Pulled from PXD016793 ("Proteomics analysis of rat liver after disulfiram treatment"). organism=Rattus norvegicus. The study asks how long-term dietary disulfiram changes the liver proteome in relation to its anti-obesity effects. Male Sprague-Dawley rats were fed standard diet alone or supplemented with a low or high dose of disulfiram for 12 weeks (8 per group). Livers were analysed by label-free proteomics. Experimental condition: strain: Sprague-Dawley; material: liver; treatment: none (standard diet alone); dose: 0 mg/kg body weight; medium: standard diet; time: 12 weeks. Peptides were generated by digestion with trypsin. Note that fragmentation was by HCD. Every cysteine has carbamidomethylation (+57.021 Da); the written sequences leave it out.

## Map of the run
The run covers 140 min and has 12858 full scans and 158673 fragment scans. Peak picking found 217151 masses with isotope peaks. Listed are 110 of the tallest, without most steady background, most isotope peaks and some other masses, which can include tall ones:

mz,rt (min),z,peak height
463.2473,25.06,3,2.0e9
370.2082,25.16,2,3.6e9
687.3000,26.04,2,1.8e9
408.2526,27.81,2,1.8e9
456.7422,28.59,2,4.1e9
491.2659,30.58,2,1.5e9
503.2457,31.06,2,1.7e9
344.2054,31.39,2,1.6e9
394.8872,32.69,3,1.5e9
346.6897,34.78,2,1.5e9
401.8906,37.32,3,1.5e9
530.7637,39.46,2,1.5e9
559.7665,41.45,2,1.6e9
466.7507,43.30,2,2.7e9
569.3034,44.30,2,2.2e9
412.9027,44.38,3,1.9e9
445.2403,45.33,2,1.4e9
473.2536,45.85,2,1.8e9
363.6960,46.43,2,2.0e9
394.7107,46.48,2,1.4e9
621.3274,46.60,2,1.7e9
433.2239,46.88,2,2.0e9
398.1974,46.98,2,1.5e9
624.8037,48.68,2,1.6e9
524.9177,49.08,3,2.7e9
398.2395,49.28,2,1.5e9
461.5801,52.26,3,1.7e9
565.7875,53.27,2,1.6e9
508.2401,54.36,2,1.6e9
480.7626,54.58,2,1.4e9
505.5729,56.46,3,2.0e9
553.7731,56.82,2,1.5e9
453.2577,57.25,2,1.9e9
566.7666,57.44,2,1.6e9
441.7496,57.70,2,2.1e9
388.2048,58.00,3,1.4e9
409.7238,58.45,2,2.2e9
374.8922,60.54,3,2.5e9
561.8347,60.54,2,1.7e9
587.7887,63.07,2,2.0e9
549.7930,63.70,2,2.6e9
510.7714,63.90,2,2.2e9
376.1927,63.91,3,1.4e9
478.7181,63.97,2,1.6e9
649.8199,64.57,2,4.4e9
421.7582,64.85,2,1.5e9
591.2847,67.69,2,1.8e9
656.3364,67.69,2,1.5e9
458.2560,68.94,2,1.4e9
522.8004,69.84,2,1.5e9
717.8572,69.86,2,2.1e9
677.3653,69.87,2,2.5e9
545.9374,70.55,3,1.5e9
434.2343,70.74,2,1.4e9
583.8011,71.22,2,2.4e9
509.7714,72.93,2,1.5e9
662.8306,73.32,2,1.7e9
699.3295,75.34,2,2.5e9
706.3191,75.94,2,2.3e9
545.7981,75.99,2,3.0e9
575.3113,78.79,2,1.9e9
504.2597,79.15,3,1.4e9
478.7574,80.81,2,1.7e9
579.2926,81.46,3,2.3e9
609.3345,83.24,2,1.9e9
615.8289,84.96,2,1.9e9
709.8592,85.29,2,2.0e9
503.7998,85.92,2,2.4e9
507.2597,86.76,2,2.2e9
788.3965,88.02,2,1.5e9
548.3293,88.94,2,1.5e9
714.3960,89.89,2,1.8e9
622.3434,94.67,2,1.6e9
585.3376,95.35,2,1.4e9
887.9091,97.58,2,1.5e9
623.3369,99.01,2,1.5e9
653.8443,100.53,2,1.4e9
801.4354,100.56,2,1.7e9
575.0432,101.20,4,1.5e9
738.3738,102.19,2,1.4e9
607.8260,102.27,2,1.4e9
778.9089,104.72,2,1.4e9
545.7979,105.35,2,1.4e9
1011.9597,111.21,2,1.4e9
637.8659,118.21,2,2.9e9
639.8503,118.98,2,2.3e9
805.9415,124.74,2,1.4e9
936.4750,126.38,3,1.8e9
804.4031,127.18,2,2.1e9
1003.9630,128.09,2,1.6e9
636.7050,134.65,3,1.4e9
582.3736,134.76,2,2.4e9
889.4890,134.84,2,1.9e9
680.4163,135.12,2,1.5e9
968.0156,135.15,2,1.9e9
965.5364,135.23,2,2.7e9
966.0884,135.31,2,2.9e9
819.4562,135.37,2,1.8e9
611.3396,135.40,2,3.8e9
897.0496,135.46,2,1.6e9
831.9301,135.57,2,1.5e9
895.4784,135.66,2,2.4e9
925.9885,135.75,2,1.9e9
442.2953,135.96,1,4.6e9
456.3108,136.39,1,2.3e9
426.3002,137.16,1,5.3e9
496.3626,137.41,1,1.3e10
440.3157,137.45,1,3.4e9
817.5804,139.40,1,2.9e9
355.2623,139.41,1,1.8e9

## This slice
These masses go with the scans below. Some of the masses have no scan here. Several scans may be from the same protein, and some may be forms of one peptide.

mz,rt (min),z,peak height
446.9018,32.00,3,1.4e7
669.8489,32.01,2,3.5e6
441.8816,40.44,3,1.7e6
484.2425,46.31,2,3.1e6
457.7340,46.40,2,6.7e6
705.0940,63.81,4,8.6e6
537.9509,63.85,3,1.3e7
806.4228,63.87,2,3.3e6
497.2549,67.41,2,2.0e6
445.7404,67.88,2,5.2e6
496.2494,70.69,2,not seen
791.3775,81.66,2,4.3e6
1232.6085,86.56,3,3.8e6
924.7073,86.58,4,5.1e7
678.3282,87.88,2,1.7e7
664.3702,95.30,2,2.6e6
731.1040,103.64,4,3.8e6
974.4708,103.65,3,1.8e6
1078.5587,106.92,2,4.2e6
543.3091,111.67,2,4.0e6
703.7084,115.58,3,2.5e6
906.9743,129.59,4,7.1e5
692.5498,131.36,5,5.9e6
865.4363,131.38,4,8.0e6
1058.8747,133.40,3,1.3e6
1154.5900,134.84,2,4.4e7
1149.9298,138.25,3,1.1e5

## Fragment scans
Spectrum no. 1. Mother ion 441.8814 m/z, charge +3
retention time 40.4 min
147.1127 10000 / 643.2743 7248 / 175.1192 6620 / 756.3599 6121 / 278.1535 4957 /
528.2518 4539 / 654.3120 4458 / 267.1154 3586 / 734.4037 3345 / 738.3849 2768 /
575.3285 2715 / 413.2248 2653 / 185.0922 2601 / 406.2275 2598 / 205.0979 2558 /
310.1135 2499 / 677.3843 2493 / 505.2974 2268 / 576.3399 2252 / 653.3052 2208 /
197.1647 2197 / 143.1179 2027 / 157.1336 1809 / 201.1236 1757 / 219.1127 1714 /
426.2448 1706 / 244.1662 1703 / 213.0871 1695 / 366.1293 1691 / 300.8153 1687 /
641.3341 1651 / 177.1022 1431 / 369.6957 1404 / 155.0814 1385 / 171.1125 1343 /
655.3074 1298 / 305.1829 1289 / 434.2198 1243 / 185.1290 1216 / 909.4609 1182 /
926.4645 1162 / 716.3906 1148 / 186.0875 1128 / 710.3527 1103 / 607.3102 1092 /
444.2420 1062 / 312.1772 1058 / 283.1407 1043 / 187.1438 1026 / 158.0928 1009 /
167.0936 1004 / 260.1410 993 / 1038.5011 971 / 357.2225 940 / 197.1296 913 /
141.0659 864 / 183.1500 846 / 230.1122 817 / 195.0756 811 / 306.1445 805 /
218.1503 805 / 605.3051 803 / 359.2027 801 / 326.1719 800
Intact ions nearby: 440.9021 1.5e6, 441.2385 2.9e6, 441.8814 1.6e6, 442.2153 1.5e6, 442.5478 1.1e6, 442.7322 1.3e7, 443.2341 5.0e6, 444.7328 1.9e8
Proposed peptide: DPGQTSPLDTHR (confidence 99%)
Assigned peaks: y1-NH3 158.0928, y1 175.1192, a2 185.0922, b2-H2O 195.0756, b2 213.0871, int PGQ 283.1407, y2 312.1772, int PLD 326.1719, y6^2 369.6957, y3 413.2248, y4 528.2518, y5 641.3341, y6 738.3849, y8 926.4645
Likely also present: KISDYMK, charge 2, m/z 442.73; its peaks: y1 147.1127, y2 278.1535, b4 444.2420, b5 607.3102, y5 643.2743, y6 756.3599

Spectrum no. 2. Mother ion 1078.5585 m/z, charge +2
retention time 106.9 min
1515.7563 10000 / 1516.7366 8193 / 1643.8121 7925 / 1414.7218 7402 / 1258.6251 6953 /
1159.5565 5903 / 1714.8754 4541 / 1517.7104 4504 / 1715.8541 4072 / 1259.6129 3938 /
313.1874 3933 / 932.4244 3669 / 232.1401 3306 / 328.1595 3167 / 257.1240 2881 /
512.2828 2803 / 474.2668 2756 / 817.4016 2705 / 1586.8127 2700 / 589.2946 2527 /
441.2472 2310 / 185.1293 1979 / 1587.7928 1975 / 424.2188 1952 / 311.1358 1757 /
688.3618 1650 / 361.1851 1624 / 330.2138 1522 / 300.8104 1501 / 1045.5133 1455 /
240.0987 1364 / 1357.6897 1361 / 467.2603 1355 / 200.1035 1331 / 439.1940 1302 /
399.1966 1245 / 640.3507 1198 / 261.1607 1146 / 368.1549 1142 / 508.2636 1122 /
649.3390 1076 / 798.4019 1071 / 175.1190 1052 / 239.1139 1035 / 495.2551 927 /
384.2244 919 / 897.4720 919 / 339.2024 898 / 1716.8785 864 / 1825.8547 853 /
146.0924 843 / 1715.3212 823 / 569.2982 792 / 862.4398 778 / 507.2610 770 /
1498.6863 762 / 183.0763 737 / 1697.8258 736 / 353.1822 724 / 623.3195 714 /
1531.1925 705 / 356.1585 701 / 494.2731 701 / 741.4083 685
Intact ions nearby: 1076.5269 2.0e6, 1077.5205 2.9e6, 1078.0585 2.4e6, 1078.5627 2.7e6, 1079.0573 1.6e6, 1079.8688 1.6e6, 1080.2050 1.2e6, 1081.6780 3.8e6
Proposed peptide: LAQQAGATGVVNIDEVDLEGR as its M+1 isotope (confidence 99%)
Assigned peaks: y1 175.1190, b2 185.1293, int AQ 200.1035, y2 232.1401, int QQ 257.1240, b3 313.1874, int AQQ 328.1595, y3 361.1851, int AQQA 399.1966, b4-NH3 424.2188, b4 441.2472, y4 474.2668, b5-H2O 494.2731, b5-NH3 495.2551, b5 512.2828, b6 569.2982, y5 589.2946, b7-NH3 623.3195, b7 640.3507, y6 688.3618, b9 798.4019, y7 817.4016, b10 897.4720, y8 932.4244, y9 1045.5133, y10 1159.5565, y11 1258.6251, y12 1357.6897, y13 1414.7218, y14 1515.7563, y15 1586.8127, y16 1643.8121, y17-NH3 1697.8258, y17 1714.8754

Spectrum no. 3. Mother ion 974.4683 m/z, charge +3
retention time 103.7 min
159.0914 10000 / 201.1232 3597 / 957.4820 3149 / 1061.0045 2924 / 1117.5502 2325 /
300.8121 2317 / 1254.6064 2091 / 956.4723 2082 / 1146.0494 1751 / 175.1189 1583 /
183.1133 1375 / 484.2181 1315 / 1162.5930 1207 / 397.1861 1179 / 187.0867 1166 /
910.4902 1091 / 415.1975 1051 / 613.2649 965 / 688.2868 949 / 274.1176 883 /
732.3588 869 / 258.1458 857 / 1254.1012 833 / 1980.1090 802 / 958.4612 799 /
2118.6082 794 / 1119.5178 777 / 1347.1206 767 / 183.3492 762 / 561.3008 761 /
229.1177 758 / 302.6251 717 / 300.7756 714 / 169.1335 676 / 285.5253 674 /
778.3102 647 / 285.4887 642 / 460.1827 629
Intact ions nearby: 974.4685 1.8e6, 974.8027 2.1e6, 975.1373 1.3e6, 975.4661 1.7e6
Proposed peptide: EVWSEGLGYADVENRVPCKPETVMR (confidence 90%)
Assigned peaks: imm. W 159.0914, y1 175.1189, a2 201.1232, b2 229.1177, int WS 274.1176, b3-H2O 397.1861, b3 415.1975, int WSEG 460.1827, b4-H2O 484.2181, b5-H2O 613.2649, b6 688.2868, y6 732.3588, y18^2 1061.0045, y9 1117.5502, y20^2 1146.0494, y22^2 1254.1012, y22^2+i 1254.6064, y23^2 1347.1206

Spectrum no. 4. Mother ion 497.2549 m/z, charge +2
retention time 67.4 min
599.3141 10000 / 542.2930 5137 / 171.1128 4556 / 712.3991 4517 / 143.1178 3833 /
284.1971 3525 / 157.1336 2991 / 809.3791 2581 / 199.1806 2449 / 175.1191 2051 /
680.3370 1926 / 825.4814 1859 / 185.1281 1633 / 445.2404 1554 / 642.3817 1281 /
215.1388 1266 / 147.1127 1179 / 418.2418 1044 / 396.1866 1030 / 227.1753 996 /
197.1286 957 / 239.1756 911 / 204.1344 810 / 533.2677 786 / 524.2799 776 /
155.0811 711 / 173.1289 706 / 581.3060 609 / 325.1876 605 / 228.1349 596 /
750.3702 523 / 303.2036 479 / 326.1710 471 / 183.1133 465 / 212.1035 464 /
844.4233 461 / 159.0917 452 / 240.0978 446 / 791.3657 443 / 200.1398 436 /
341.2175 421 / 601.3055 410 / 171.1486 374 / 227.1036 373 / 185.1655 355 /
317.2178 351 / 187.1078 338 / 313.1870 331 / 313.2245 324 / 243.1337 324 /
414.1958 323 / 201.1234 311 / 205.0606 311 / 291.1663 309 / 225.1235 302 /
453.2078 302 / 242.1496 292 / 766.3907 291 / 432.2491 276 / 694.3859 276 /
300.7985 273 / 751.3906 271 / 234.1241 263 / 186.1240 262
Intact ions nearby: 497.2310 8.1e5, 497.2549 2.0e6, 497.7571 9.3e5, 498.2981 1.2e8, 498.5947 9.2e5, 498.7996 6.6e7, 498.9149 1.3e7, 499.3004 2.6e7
Proposed peptide: ALEFDKDR (confidence 99%)
Assigned peaks: a2 157.1336, y1 175.1191, b2 185.1281, y6-H2O^2 396.1866, y3 418.2418, y4 533.2677, y5 680.3370, y6-H2O 791.3657, y6 809.3791

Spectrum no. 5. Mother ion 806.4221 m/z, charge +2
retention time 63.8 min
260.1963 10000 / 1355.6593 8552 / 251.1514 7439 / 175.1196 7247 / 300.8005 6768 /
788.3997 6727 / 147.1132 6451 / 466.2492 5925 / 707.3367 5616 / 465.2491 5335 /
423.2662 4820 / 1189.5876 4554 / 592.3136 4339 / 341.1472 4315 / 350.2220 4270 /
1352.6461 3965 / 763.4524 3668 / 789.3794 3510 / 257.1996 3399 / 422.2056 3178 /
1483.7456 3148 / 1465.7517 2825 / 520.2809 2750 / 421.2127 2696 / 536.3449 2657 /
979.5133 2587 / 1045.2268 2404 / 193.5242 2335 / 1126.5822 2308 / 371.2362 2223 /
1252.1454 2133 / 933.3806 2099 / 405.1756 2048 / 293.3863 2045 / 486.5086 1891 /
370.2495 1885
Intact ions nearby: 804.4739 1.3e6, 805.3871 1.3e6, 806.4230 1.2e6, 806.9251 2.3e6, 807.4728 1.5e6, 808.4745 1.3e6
Proposed peptide: KKNDFEQGELYLK (confidence 99%)
Assigned peaks: y1 147.1132, b2 257.1996, y2 260.1963, b3 371.2362, int FEQ 405.1756, y3 423.2662, y4 536.3449, y8 979.5133, y9 1126.5822, b10 1189.5876, b11 1352.6461, y11 1355.6593, b12 1465.7517, y12 1483.7456

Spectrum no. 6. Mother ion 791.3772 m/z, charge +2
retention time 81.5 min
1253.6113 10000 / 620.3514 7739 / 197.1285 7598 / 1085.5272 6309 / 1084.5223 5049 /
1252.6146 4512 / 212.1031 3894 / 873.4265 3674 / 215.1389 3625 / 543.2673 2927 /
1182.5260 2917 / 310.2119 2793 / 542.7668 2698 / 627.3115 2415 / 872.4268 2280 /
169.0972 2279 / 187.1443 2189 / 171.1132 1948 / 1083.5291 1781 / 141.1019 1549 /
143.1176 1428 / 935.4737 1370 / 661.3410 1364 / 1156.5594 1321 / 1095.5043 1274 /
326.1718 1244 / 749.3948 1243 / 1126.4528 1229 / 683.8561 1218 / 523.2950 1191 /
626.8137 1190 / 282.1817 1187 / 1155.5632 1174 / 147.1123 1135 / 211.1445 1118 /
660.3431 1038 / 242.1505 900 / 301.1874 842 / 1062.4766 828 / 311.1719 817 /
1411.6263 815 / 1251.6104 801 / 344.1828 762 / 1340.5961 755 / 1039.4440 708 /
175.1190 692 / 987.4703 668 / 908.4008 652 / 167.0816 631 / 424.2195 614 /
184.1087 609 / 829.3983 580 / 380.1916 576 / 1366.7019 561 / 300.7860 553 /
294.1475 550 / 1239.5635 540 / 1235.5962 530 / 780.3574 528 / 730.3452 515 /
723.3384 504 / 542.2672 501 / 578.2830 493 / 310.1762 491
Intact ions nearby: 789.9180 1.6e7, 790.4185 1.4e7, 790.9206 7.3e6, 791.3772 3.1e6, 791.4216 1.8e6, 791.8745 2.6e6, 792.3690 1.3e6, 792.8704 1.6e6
Proposed peptide: AVASASCWEPPGPPR (confidence 99%)
Assigned peaks: a2 143.1176, b2 171.1132, y1 175.1190, b3 242.1505, b4-H2O 311.1719, y5 523.2950, y6 620.3514, y7 749.3948, y8 935.4737, y9 1095.5043, y10 1182.5260, y12 1340.5961, y13 1411.6263
Likely also present: ITLPAPNPDHVGGYK, charge 2, m/z 789.92; its peaks: y1 147.1123, b2 215.1389, y2 310.1762, y4 424.2195, y6 660.3431, y8 872.4268, y10 1083.5291, y12 1251.6104

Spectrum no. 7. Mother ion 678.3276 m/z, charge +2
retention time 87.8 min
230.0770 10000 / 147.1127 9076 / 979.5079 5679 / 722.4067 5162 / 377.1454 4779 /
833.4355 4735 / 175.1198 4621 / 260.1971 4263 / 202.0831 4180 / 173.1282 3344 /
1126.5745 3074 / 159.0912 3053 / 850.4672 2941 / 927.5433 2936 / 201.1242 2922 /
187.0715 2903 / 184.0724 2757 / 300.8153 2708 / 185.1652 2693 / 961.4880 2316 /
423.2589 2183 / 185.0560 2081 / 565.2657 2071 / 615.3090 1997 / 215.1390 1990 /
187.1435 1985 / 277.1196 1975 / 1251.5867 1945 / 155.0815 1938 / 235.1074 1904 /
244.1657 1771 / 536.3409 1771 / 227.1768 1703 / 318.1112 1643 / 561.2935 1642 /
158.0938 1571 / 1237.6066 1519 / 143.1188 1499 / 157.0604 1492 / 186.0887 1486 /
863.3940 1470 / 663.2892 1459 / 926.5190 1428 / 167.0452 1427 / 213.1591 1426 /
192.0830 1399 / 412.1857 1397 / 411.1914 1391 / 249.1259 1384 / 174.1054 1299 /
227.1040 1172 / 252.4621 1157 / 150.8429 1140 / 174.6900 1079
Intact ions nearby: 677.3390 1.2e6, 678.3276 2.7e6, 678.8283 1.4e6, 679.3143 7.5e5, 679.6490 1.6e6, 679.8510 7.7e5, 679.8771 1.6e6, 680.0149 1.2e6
Compared with scan 5, the neutral mass is about 256.19 Da lighter. The peaks in common include scan 5's y1, y2, y3, y4, y8 and y9.
Proposed peptide: NDFEQGELYLK (confidence 99%)
Assigned peaks: y1 147.1127, int QG-CO 158.0938, int QG 186.0887, int GE 187.0715, a2 202.0831, b2 230.0770, y2 260.1971, int FE 277.1196, b3 377.1454, y3 423.2589, y4 536.3409, y6 722.4067, y7-NH3 833.4355, y7 850.4672, y8 979.5079, y9 1126.5745

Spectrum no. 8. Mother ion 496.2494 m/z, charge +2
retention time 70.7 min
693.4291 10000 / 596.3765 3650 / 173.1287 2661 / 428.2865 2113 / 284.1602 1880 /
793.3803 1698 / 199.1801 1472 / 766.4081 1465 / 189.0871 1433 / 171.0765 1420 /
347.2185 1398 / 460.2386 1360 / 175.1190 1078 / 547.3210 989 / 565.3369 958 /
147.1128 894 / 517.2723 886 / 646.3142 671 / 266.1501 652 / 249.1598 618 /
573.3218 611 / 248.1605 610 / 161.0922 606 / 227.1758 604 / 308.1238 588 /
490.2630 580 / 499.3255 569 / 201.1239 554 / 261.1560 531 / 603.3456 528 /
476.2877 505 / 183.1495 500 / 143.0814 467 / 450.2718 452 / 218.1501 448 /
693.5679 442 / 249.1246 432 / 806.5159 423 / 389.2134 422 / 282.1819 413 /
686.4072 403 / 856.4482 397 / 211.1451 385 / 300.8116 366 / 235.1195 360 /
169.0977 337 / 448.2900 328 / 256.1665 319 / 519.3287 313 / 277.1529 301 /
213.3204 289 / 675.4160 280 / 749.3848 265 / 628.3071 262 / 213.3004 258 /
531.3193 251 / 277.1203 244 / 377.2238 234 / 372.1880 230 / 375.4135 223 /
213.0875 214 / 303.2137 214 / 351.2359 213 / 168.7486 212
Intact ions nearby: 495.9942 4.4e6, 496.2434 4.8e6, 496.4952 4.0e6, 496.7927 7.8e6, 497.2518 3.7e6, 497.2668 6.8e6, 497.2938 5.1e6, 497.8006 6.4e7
Proposed peptide: no peptide assigned

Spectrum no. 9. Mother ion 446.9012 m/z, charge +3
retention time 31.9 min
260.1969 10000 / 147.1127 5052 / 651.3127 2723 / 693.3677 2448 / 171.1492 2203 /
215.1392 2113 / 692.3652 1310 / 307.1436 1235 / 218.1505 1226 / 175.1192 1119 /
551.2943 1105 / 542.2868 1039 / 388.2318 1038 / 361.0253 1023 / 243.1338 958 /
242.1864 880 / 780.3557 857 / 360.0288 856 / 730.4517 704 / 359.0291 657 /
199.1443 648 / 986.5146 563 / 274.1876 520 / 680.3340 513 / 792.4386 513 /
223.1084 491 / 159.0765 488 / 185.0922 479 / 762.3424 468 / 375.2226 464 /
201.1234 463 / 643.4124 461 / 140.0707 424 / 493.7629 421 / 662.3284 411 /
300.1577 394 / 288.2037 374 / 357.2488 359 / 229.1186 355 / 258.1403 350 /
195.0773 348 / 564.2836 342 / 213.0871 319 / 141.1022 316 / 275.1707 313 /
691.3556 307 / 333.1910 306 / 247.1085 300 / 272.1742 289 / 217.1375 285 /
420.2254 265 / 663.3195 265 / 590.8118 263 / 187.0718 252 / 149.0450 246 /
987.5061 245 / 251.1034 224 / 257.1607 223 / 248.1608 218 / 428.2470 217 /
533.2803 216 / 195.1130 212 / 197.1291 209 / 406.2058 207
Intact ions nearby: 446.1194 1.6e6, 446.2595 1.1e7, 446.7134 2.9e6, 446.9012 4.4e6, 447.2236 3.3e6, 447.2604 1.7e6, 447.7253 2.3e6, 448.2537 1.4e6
Proposed peptide: GTPPPDQEKELK (confidence 90%)
Assigned peaks: y1 147.1127, b2 159.0765, y2-H2O 242.1864, y2 260.1969, y8^2 493.7629, y9-H2O^2 533.2803, y9^2 542.2868, y10^2 590.8118, y8 986.5146

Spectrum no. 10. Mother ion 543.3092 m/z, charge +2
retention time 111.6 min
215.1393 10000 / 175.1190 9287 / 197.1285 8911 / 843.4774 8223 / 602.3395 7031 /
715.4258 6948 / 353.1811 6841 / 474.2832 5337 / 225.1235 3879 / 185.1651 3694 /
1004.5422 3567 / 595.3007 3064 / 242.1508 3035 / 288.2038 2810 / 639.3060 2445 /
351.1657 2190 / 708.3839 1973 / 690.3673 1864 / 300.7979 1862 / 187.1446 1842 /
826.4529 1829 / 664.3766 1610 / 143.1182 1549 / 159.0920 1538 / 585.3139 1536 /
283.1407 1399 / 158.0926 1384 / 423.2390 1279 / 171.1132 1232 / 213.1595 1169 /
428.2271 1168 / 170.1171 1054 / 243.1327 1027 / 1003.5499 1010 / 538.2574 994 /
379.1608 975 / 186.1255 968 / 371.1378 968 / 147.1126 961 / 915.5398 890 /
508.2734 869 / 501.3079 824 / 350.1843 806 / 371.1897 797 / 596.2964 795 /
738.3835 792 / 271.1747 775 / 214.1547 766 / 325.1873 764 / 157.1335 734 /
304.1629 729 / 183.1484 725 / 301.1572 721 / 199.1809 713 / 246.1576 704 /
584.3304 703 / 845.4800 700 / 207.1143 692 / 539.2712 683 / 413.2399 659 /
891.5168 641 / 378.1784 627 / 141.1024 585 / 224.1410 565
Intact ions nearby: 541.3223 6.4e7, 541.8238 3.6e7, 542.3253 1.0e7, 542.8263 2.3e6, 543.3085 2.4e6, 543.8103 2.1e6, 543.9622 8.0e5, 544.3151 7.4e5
Proposed peptide: EIQLQWLR (confidence 95%)
Assigned peaks: y1-NH3 158.0926, imm. W 159.0920, y1 175.1190, int IQ-CO 214.1547, a2 215.1393, b2-H2O 225.1235, int IQ 242.1508, b2 243.1327, y2-NH3 271.1747, y2 288.2038, b3-H2O 353.1811, b3 371.1897, int LQW 428.2271, y3 474.2832, y4-H2O 584.3304, y4-NH3 585.3139, b5-NH3 595.3007, y4 602.3395, y5 715.4258, y6-NH3 826.4529, y6 843.4774

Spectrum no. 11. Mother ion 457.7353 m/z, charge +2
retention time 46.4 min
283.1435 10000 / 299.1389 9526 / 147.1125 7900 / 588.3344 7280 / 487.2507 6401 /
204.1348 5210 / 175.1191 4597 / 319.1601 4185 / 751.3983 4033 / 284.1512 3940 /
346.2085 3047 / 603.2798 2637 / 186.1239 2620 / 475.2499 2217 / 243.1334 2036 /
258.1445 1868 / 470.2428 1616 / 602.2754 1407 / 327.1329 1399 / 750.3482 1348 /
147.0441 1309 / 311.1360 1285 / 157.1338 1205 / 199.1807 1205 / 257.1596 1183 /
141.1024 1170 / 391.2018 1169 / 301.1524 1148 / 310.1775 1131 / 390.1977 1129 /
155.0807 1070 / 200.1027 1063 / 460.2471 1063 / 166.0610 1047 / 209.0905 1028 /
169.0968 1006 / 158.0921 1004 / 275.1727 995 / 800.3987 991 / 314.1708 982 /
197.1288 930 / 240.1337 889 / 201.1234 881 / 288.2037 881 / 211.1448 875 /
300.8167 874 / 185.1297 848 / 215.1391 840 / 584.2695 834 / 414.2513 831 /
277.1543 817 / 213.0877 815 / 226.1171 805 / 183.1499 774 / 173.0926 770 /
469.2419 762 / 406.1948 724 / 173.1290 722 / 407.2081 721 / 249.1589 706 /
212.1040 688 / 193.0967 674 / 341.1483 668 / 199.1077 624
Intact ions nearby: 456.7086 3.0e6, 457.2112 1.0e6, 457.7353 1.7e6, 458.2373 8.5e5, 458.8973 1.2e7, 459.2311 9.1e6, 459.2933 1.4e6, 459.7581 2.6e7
Proposed peptide: YYLEAQK (confidence 99%)
Assigned peaks: y1 147.1125, y2-H2O 257.1596, y2-NH3 258.1445, y2 275.1727, a2 299.1389, int LEA 314.1708, b2 327.1329, y3 346.2085, int YLE 406.1948, y4 475.2499, y5 588.3344, b6-H2O 750.3482, y6 751.3983

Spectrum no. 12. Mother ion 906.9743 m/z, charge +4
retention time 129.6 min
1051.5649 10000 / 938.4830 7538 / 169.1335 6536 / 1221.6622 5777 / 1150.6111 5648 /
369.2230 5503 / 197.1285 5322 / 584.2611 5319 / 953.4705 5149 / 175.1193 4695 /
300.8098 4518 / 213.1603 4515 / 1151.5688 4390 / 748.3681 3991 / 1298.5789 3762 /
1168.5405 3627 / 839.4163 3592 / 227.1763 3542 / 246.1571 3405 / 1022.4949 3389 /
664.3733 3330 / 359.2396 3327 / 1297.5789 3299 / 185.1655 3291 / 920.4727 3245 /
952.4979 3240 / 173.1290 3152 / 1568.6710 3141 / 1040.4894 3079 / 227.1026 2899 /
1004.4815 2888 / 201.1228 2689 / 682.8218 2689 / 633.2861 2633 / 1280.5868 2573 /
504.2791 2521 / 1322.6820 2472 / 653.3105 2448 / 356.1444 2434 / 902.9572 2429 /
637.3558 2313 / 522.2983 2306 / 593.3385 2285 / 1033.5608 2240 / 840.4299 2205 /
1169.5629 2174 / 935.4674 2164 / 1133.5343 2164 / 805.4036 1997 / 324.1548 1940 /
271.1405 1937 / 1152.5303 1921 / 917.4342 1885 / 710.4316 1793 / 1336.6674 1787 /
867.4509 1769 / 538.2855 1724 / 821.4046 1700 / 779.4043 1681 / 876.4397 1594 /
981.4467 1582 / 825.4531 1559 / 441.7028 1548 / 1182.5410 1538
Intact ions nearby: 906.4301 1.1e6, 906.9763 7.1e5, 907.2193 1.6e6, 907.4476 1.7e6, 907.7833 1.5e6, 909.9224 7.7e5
Proposed peptide: HYASHTGGAVGASSVLLVLPEELDPEAVN(+0.98)NKVPPR (confidence 85%)
Assigned peaks: y1 175.1193, y3 369.2230, b9^2 441.7028, b14-H2O^2 633.2861, b15-H2O^2 682.8218, y6 710.4316, b16^2 748.3681, y7 825.4531, y16^2 902.9572, b10 981.4467, y11 1221.6622, y12 1336.6674

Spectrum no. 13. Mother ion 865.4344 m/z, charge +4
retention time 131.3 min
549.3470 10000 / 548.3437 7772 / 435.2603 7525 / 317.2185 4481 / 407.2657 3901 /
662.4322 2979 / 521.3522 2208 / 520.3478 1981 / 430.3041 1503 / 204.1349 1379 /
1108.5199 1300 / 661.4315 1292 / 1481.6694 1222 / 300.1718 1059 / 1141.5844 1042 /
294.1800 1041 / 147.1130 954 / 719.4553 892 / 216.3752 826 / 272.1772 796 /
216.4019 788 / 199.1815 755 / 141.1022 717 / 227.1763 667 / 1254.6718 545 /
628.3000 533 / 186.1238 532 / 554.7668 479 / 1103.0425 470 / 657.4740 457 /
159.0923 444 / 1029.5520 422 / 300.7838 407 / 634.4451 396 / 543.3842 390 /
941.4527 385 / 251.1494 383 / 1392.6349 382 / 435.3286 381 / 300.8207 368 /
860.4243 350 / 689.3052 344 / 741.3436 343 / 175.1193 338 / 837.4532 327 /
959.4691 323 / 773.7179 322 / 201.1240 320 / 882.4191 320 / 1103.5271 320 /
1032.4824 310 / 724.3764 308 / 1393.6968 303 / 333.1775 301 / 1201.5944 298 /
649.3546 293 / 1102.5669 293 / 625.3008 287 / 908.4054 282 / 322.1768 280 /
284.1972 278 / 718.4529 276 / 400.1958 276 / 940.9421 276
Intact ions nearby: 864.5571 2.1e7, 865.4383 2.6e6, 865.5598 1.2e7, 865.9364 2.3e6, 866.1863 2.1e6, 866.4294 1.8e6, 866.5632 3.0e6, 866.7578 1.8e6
Proposed peptide: LWEAGKLDLDLPVQHYVPEFPEKEYEGEK (confidence 90%)
Assigned peaks: y1 147.1130, imm. W 159.0923, a2 272.1772, b2 300.1718, y3 333.1775, y9^2 554.7668, y10^2 628.3000, y12^2 741.3436, y7 882.4191, y15^2 940.9421, b18-NH3^2 1029.5520, b19^2 1102.5669, y18^2 1103.0425, y9 1108.5199, b10 1141.5844, b11 1254.6718, y12 1481.6694

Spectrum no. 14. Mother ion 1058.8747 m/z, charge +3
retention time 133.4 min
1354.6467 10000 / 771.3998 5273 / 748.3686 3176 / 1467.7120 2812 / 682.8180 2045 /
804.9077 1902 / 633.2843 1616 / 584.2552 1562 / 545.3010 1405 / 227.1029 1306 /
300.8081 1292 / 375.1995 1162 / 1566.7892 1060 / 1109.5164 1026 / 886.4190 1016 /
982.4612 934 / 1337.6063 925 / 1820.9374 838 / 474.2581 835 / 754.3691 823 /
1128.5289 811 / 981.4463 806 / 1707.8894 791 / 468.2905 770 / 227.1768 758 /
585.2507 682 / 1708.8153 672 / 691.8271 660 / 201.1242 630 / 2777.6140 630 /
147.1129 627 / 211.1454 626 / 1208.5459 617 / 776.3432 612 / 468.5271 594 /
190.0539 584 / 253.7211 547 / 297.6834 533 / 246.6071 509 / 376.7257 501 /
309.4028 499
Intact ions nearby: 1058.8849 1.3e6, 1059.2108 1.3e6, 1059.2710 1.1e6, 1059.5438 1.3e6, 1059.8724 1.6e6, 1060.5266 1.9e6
Relative to scan 12, the neutral mass is about 450.27 Da lighter. Recurring here: that scan's b10 and b16^2. Moved by the same mass: that scan's y11 to 771.3998 (y7 here), y12 to 886.4190 (y8 here).
Proposed peptide: HYASHTGGAVGASSVLLVLPEELDPEAVNNK (confidence 90%)
Assigned peaks: y1 147.1129, int LP 211.1454, int PE 227.1029, int LL 227.1768, y3 375.1995, y4 474.2581, y5 545.3010, int PEELD 584.2552, b14-H2O^2 633.2843, b15-H2O^2 682.8180, b15^2 691.8271, b16^2 748.3686, y7-NH3 754.3691, y7 771.3998, b17^2 804.9077, y8 886.4190, b10 981.4463, b12 1109.5164, y12-NH3 1337.6063, y12 1354.6467, y13 1467.7120, y14 1566.7892, b18 1707.8894, b19 1820.9374

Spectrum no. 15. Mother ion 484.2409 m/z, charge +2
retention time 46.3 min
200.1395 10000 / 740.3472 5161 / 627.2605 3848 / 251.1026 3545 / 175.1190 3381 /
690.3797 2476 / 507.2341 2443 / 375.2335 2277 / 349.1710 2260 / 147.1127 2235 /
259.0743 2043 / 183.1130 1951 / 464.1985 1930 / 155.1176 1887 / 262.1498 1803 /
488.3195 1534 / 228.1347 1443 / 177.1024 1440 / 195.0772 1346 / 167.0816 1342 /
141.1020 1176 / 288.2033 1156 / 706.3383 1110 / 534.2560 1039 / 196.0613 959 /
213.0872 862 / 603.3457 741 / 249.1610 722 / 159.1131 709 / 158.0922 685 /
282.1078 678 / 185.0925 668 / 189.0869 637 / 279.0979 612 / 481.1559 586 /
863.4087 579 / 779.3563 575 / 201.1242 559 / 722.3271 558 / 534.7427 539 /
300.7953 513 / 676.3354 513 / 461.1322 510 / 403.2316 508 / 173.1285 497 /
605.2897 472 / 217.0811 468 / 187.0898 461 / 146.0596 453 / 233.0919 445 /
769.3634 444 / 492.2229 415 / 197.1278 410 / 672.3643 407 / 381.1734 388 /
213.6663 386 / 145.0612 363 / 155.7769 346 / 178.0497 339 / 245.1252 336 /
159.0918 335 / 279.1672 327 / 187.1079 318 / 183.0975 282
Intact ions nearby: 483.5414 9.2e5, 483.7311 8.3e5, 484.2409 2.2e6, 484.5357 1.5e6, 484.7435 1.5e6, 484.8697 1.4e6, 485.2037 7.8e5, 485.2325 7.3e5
Proposed peptide: NIIYDSDK (confidence 99%)
Assigned peaks: y1 147.1127, a2 200.1395, b2 228.1347, y3 349.1710, y4 464.1985, int YDSD 481.1559, y5 627.2605, b6 706.3383, y6-H2O 722.3271, y6 740.3472

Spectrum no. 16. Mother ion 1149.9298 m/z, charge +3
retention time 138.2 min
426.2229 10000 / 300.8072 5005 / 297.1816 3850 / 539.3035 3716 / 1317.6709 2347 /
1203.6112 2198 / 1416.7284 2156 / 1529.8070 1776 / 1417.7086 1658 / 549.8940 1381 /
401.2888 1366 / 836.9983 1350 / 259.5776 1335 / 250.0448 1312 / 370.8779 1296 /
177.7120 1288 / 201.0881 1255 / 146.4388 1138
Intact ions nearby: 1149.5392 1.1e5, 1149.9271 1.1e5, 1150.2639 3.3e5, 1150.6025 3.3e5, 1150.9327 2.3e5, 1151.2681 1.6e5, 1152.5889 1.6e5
Proposed peptide: unidentified

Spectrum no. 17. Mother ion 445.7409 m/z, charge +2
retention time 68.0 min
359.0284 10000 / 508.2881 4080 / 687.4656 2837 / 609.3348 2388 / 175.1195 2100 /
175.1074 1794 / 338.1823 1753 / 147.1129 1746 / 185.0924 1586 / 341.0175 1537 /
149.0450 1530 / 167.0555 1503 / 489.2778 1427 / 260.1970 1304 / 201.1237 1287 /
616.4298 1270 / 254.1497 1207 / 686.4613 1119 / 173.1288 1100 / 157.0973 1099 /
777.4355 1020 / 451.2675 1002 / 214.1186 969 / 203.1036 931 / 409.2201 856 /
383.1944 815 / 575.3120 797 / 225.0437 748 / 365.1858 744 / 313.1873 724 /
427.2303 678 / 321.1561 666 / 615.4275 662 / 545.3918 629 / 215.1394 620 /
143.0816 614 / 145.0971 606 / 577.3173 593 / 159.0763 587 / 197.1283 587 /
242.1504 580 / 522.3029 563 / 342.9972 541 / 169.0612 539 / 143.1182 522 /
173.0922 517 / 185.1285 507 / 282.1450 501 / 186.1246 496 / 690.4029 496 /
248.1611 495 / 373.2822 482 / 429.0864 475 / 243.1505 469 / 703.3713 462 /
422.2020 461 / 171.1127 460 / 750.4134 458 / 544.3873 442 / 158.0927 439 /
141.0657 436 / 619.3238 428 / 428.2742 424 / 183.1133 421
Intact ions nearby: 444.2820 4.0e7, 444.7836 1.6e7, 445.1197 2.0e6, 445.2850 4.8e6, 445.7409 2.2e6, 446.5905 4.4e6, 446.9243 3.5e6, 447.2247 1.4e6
Proposed peptide: DIPGVYAR (confidence 25%)
Assigned peaks: y1-NH3 158.0927, y1 175.1195, a2 201.1237, b4-H2O 365.1858, b4 383.1944, y3 409.2201, y4 508.2881

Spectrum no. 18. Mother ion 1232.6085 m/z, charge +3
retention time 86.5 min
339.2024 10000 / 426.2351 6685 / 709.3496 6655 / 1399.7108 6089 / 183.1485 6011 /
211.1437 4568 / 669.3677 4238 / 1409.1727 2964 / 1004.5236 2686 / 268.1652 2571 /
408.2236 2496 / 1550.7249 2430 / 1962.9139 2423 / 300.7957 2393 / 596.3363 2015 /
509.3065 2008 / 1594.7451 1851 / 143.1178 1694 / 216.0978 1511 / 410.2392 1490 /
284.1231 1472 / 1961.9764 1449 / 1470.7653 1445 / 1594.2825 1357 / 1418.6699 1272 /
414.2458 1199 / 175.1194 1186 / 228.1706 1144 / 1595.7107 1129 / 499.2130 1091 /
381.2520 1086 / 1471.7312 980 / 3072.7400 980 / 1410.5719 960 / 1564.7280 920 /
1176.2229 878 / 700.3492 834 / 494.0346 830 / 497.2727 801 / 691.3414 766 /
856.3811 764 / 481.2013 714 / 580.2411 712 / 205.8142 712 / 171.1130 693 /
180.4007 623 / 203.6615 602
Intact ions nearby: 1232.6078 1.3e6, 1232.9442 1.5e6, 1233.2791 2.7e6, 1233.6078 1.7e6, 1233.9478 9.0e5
Proposed peptide: AVPIQSPADPEASGATELPHEQAPGPGSPHTPASPAAR (confidence 90%)
Assigned peaks: a2 143.1178, b2 171.1130, y1 175.1194, int ASG 216.0978, b3 268.1652, int PAD 284.1231, int PIQ 339.2024, b4 381.2520, y4 414.2458, int PIQS 426.2351, b5 509.3065, b6 596.3363, y7 669.3677, y15-H2O^2 691.3414, y15^2 700.3492, y10 1004.5236, y15 1399.7108, y29^2 1409.1727, y16 1470.7653, y32^2 1550.7249, y33^2 1594.2825, y20 1961.9764

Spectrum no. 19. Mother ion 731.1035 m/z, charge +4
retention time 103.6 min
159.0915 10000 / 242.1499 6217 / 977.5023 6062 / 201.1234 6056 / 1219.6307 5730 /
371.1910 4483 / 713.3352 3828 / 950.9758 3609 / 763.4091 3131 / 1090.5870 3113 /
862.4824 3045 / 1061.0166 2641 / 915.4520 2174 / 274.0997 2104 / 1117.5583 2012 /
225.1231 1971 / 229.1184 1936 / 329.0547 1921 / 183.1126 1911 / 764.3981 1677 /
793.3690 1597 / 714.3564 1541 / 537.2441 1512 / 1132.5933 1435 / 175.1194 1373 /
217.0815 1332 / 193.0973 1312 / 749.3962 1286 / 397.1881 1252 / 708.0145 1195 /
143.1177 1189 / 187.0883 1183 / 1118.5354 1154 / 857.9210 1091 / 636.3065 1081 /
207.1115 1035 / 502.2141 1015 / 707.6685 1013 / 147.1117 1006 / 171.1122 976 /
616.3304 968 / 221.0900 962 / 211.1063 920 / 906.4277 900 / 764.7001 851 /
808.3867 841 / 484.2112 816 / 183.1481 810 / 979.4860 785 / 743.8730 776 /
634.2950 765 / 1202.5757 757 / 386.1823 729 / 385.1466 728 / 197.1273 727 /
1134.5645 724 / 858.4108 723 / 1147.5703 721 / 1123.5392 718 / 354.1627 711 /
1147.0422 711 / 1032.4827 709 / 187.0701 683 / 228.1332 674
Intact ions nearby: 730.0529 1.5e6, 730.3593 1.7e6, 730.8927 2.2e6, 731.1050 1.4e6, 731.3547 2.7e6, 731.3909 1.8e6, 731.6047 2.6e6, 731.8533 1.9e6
Same neutral mass as scan 3, at another charge and at about the same time. The peaks in common include that scan's b2, y1, y9 and y18^2.
Proposed peptide: EVWSEGLGYADVENRVPCKPETVMR (confidence 90%)
Assigned peaks: imm. W 159.0915, y1 175.1194, a2 201.1234, b2-H2O 211.1063, int GLG 228.1332, b2 229.1184, b3-H2O 397.1881, b4-H2O 484.2112, y18^3 707.6685, int PCKPET 713.3352, y6-H2O 714.3564, y12^2 743.8730, b8 858.4108, y15^2 915.4520, y16^2 950.9758, y18^2 1061.0166, y9 1117.5583
Likely also present: LQEIDVFNNQLK, charge 2, m/z 730.90; its peaks: y1 147.1117, b2 242.1499, b3 371.1910, y6 763.4091, y7 862.4824, y8 977.5023, y9 1090.5870, y10 1219.6307

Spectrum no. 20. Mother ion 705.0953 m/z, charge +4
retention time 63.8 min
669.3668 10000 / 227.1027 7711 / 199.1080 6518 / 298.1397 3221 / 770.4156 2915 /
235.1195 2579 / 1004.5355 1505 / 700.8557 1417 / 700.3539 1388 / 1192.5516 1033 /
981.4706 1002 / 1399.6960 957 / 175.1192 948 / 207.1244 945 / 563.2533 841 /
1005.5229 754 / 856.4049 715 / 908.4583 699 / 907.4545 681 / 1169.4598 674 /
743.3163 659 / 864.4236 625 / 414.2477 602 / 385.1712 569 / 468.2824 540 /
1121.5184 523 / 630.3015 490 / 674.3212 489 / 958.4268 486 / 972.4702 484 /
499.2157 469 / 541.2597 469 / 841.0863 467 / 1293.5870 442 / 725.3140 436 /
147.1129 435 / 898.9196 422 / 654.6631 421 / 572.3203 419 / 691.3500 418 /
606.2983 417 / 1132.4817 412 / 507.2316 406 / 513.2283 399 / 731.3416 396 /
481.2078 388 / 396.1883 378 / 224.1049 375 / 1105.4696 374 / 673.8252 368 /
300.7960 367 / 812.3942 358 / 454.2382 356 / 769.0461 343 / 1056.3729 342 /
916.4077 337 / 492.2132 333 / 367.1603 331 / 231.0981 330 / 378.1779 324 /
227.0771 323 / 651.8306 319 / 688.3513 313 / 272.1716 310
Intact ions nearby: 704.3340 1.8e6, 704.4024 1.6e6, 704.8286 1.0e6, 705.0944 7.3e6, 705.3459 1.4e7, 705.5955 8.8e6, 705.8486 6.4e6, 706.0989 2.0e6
Relative to scan 18, the neutral mass is about 878.45 Da lighter. Recurring here: scan 18's y1, y4, y7, y10, y15 and y15^2.
Proposed peptide: PEASGATELPHEQAPGPGSPHTPASPAAR (confidence 99%)
Assigned peaks: y1 175.1192, a2 199.1080, int PH-CO 207.1244, b2 227.1027, int TE 231.0981, int PH 235.1195, b3 298.1397, b4-H2O 367.1603, b4 385.1712, int PGPGS 396.1883, y4 414.2477, y9^2 454.2382, b6 513.2283, int PHEQA 563.2533, y6 572.3203, y14^2 651.8306, y20^3 654.6631, y7 669.3668, b13^2 674.3212, y15-H2O^2 691.3500, y15^2 700.3539, y15^2+i 700.8557, b8-H2O 725.3140, b8 743.3163, y23^3 769.0461, y8 770.4156, b9 856.4049, y18^2 864.4236, b19-NH3^2 898.9196, y28^3 907.4545, y20-H2O^2 972.4702, y20^2 981.4706, y10 1004.5355, y15 1399.6960

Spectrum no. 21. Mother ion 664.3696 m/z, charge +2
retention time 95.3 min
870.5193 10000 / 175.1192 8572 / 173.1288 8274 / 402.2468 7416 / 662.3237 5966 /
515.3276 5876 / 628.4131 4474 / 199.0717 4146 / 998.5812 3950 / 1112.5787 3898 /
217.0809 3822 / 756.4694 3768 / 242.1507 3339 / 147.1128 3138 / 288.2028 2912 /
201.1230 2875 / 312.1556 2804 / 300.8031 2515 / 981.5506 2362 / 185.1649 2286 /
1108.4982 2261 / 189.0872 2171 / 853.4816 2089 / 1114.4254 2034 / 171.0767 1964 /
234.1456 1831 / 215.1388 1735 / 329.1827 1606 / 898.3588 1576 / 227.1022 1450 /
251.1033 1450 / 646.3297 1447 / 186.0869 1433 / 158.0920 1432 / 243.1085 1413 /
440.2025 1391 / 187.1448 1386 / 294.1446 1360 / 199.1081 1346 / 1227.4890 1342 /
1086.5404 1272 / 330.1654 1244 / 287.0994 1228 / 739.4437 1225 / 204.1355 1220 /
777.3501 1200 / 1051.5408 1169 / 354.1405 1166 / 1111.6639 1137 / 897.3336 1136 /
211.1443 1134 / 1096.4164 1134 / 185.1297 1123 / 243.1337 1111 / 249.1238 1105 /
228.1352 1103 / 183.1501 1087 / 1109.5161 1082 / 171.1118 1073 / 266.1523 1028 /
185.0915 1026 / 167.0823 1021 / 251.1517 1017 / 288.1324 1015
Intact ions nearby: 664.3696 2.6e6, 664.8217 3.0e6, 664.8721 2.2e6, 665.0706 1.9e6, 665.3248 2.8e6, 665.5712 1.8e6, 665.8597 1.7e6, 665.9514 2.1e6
Proposed peptide: ESLQNQLINIR (confidence 99%)
Assigned peaks: y1-NH3 158.0920, int SL-CO 173.1288, y1 175.1192, a2 189.0872, b2-H2O 199.0717, int SL 201.1230, b2 217.0809, int IN 228.1352, int LQ 242.1507, int QN 243.1085, y2 288.2028, b3-H2O 312.1556, int SLQ 329.1827, b3 330.1654, y3 402.2468, y4 515.3276, y5 628.4131, y6-NH3 739.4437, y6 756.4694, y7-NH3 853.4816, y7 870.5193, y8-NH3 981.5506, y8 998.5812, y9 1111.6639

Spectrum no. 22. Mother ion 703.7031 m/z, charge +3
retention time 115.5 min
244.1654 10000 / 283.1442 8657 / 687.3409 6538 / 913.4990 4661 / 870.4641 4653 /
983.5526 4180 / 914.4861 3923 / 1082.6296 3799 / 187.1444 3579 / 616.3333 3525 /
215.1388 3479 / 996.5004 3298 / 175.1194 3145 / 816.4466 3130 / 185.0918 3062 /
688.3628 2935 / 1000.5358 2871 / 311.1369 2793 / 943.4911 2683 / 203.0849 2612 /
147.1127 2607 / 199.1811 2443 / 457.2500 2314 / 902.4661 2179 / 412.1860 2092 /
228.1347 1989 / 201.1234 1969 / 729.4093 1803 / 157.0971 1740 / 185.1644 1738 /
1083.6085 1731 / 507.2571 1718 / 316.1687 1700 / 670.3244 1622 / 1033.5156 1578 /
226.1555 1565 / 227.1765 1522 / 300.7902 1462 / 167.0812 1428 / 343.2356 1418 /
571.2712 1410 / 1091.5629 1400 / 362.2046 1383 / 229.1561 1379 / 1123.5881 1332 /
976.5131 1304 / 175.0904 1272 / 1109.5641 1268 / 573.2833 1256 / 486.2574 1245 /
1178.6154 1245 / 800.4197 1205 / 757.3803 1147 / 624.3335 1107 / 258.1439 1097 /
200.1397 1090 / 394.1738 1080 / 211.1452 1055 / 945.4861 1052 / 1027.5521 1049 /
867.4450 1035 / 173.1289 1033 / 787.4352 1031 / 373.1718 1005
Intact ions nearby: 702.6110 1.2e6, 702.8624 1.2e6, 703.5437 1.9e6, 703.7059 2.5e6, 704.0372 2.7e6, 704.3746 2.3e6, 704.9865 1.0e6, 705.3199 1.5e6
Proposed peptide: YFTLVKDEISPSLSADVPK (confidence 90%)
Assigned peaks: y1 147.1127, y2-H2O 226.1555, y2 244.1654, a2 283.1442, b2 311.1369, y3 343.2356, int FTL 362.2046, int KDE 373.1718, b3-H2O 394.1738, b3 412.1860, y9^2 457.2500, int KDEI 486.2574, b4-H2O 507.2571, int PSLSAD 571.2712, y6 616.3333, b5 624.3335, y7 729.4093, y8 816.4466, b7 867.4450, y9 913.4990, b8 996.5004, y10 1000.5358, b9-H2O 1091.5629, b10-H2O 1178.6154

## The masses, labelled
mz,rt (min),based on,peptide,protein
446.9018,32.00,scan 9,GTPPPDQEKELK,Lactb
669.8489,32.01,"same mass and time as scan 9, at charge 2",GTPPPDQEKELK,Lactb
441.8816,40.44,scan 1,DPGQTSPLDTHR,Plekha6
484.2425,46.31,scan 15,NIIYDSDK,Etnk2
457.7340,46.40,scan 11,YYLEAQK,Etnk2
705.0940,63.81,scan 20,PEASGATELPHEQAPGPGSPHTPASPAAR,Lactb
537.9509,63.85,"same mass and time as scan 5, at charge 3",KKNDFEQGELYLK,Lactb
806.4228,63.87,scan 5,KKNDFEQGELYLK,Lactb
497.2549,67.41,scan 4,ALEFDKDR,Lactb
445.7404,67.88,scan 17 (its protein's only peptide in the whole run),DIPGVYAR (only a guess),"Prss29, if the peptide is right (rests on one peptide)"
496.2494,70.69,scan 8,unknown,-
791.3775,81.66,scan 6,AVASASCWEPPGPPR,Etnk2
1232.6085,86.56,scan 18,AVPIQSPADPEASGATELPHEQAPGPGSPHTPASPAAR,Lactb
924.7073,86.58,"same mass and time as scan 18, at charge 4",AVPIQSPADPEASGATELPHEQAPGPGSPHTPASPAAR,Lactb
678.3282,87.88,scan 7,NDFEQGELYLK,Lactb
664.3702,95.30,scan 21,ESLQNQLINIR,Plekha6
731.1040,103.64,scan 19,EVWSEGLGYADVENRVPCKPETVMR,Lactb
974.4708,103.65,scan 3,EVWSEGLGYADVENRVPCKPETVMR,Lactb
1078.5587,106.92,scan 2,LAQQAGATGVVNIDEVDLEGR as its M+1 isotope,Lmnb2
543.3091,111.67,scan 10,EIQLQWLR,Etnk2
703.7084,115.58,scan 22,YFTLVKDEISPSLSADVPK,Etnk2
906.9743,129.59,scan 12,HYASHTGGAVGASSVLLVLPEELDPEAVN(+0.98)NKVPPR,Lactb
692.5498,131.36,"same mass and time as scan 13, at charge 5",LWEAGKLDLDLPVQHYVPEFPEKEYEGEK,Lactb
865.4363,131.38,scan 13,LWEAGKLDLDLPVQHYVPEFPEKEYEGEK,Lactb
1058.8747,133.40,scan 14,HYASHTGGAVGASSVLLVLPEELDPEAVNNK,Lactb
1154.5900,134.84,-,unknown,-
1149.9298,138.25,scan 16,unknown,-

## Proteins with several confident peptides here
- Scans 1 and 21: 2 peptides of Pleckstrin homology domain containing A6 (Plekha6, A0A8I6AI30). These scans cover residues 662-672 and 857-868 of its 1171 residues.
- Scans 3, 4, 5, 7, 9, 12, 13, 14, 18, 19 and 20: 10 peptides of Serine beta-lactamase-like protein LACTB, mitochondrial (Lactb, D3ZFJ6). These scans cover residues 63-100, 135-159, 175-203, 242-253, 286-298, 484-518 and 541-548 of its 550 residues.
- Scans 6, 10, 11, 15 and 22: 5 peptides of Ethanolamine kinase 2 (Etnk2, D3ZRW8). These scans cover residues 33-47, 202-220, 253-260 and 302-316 of its 385 residues.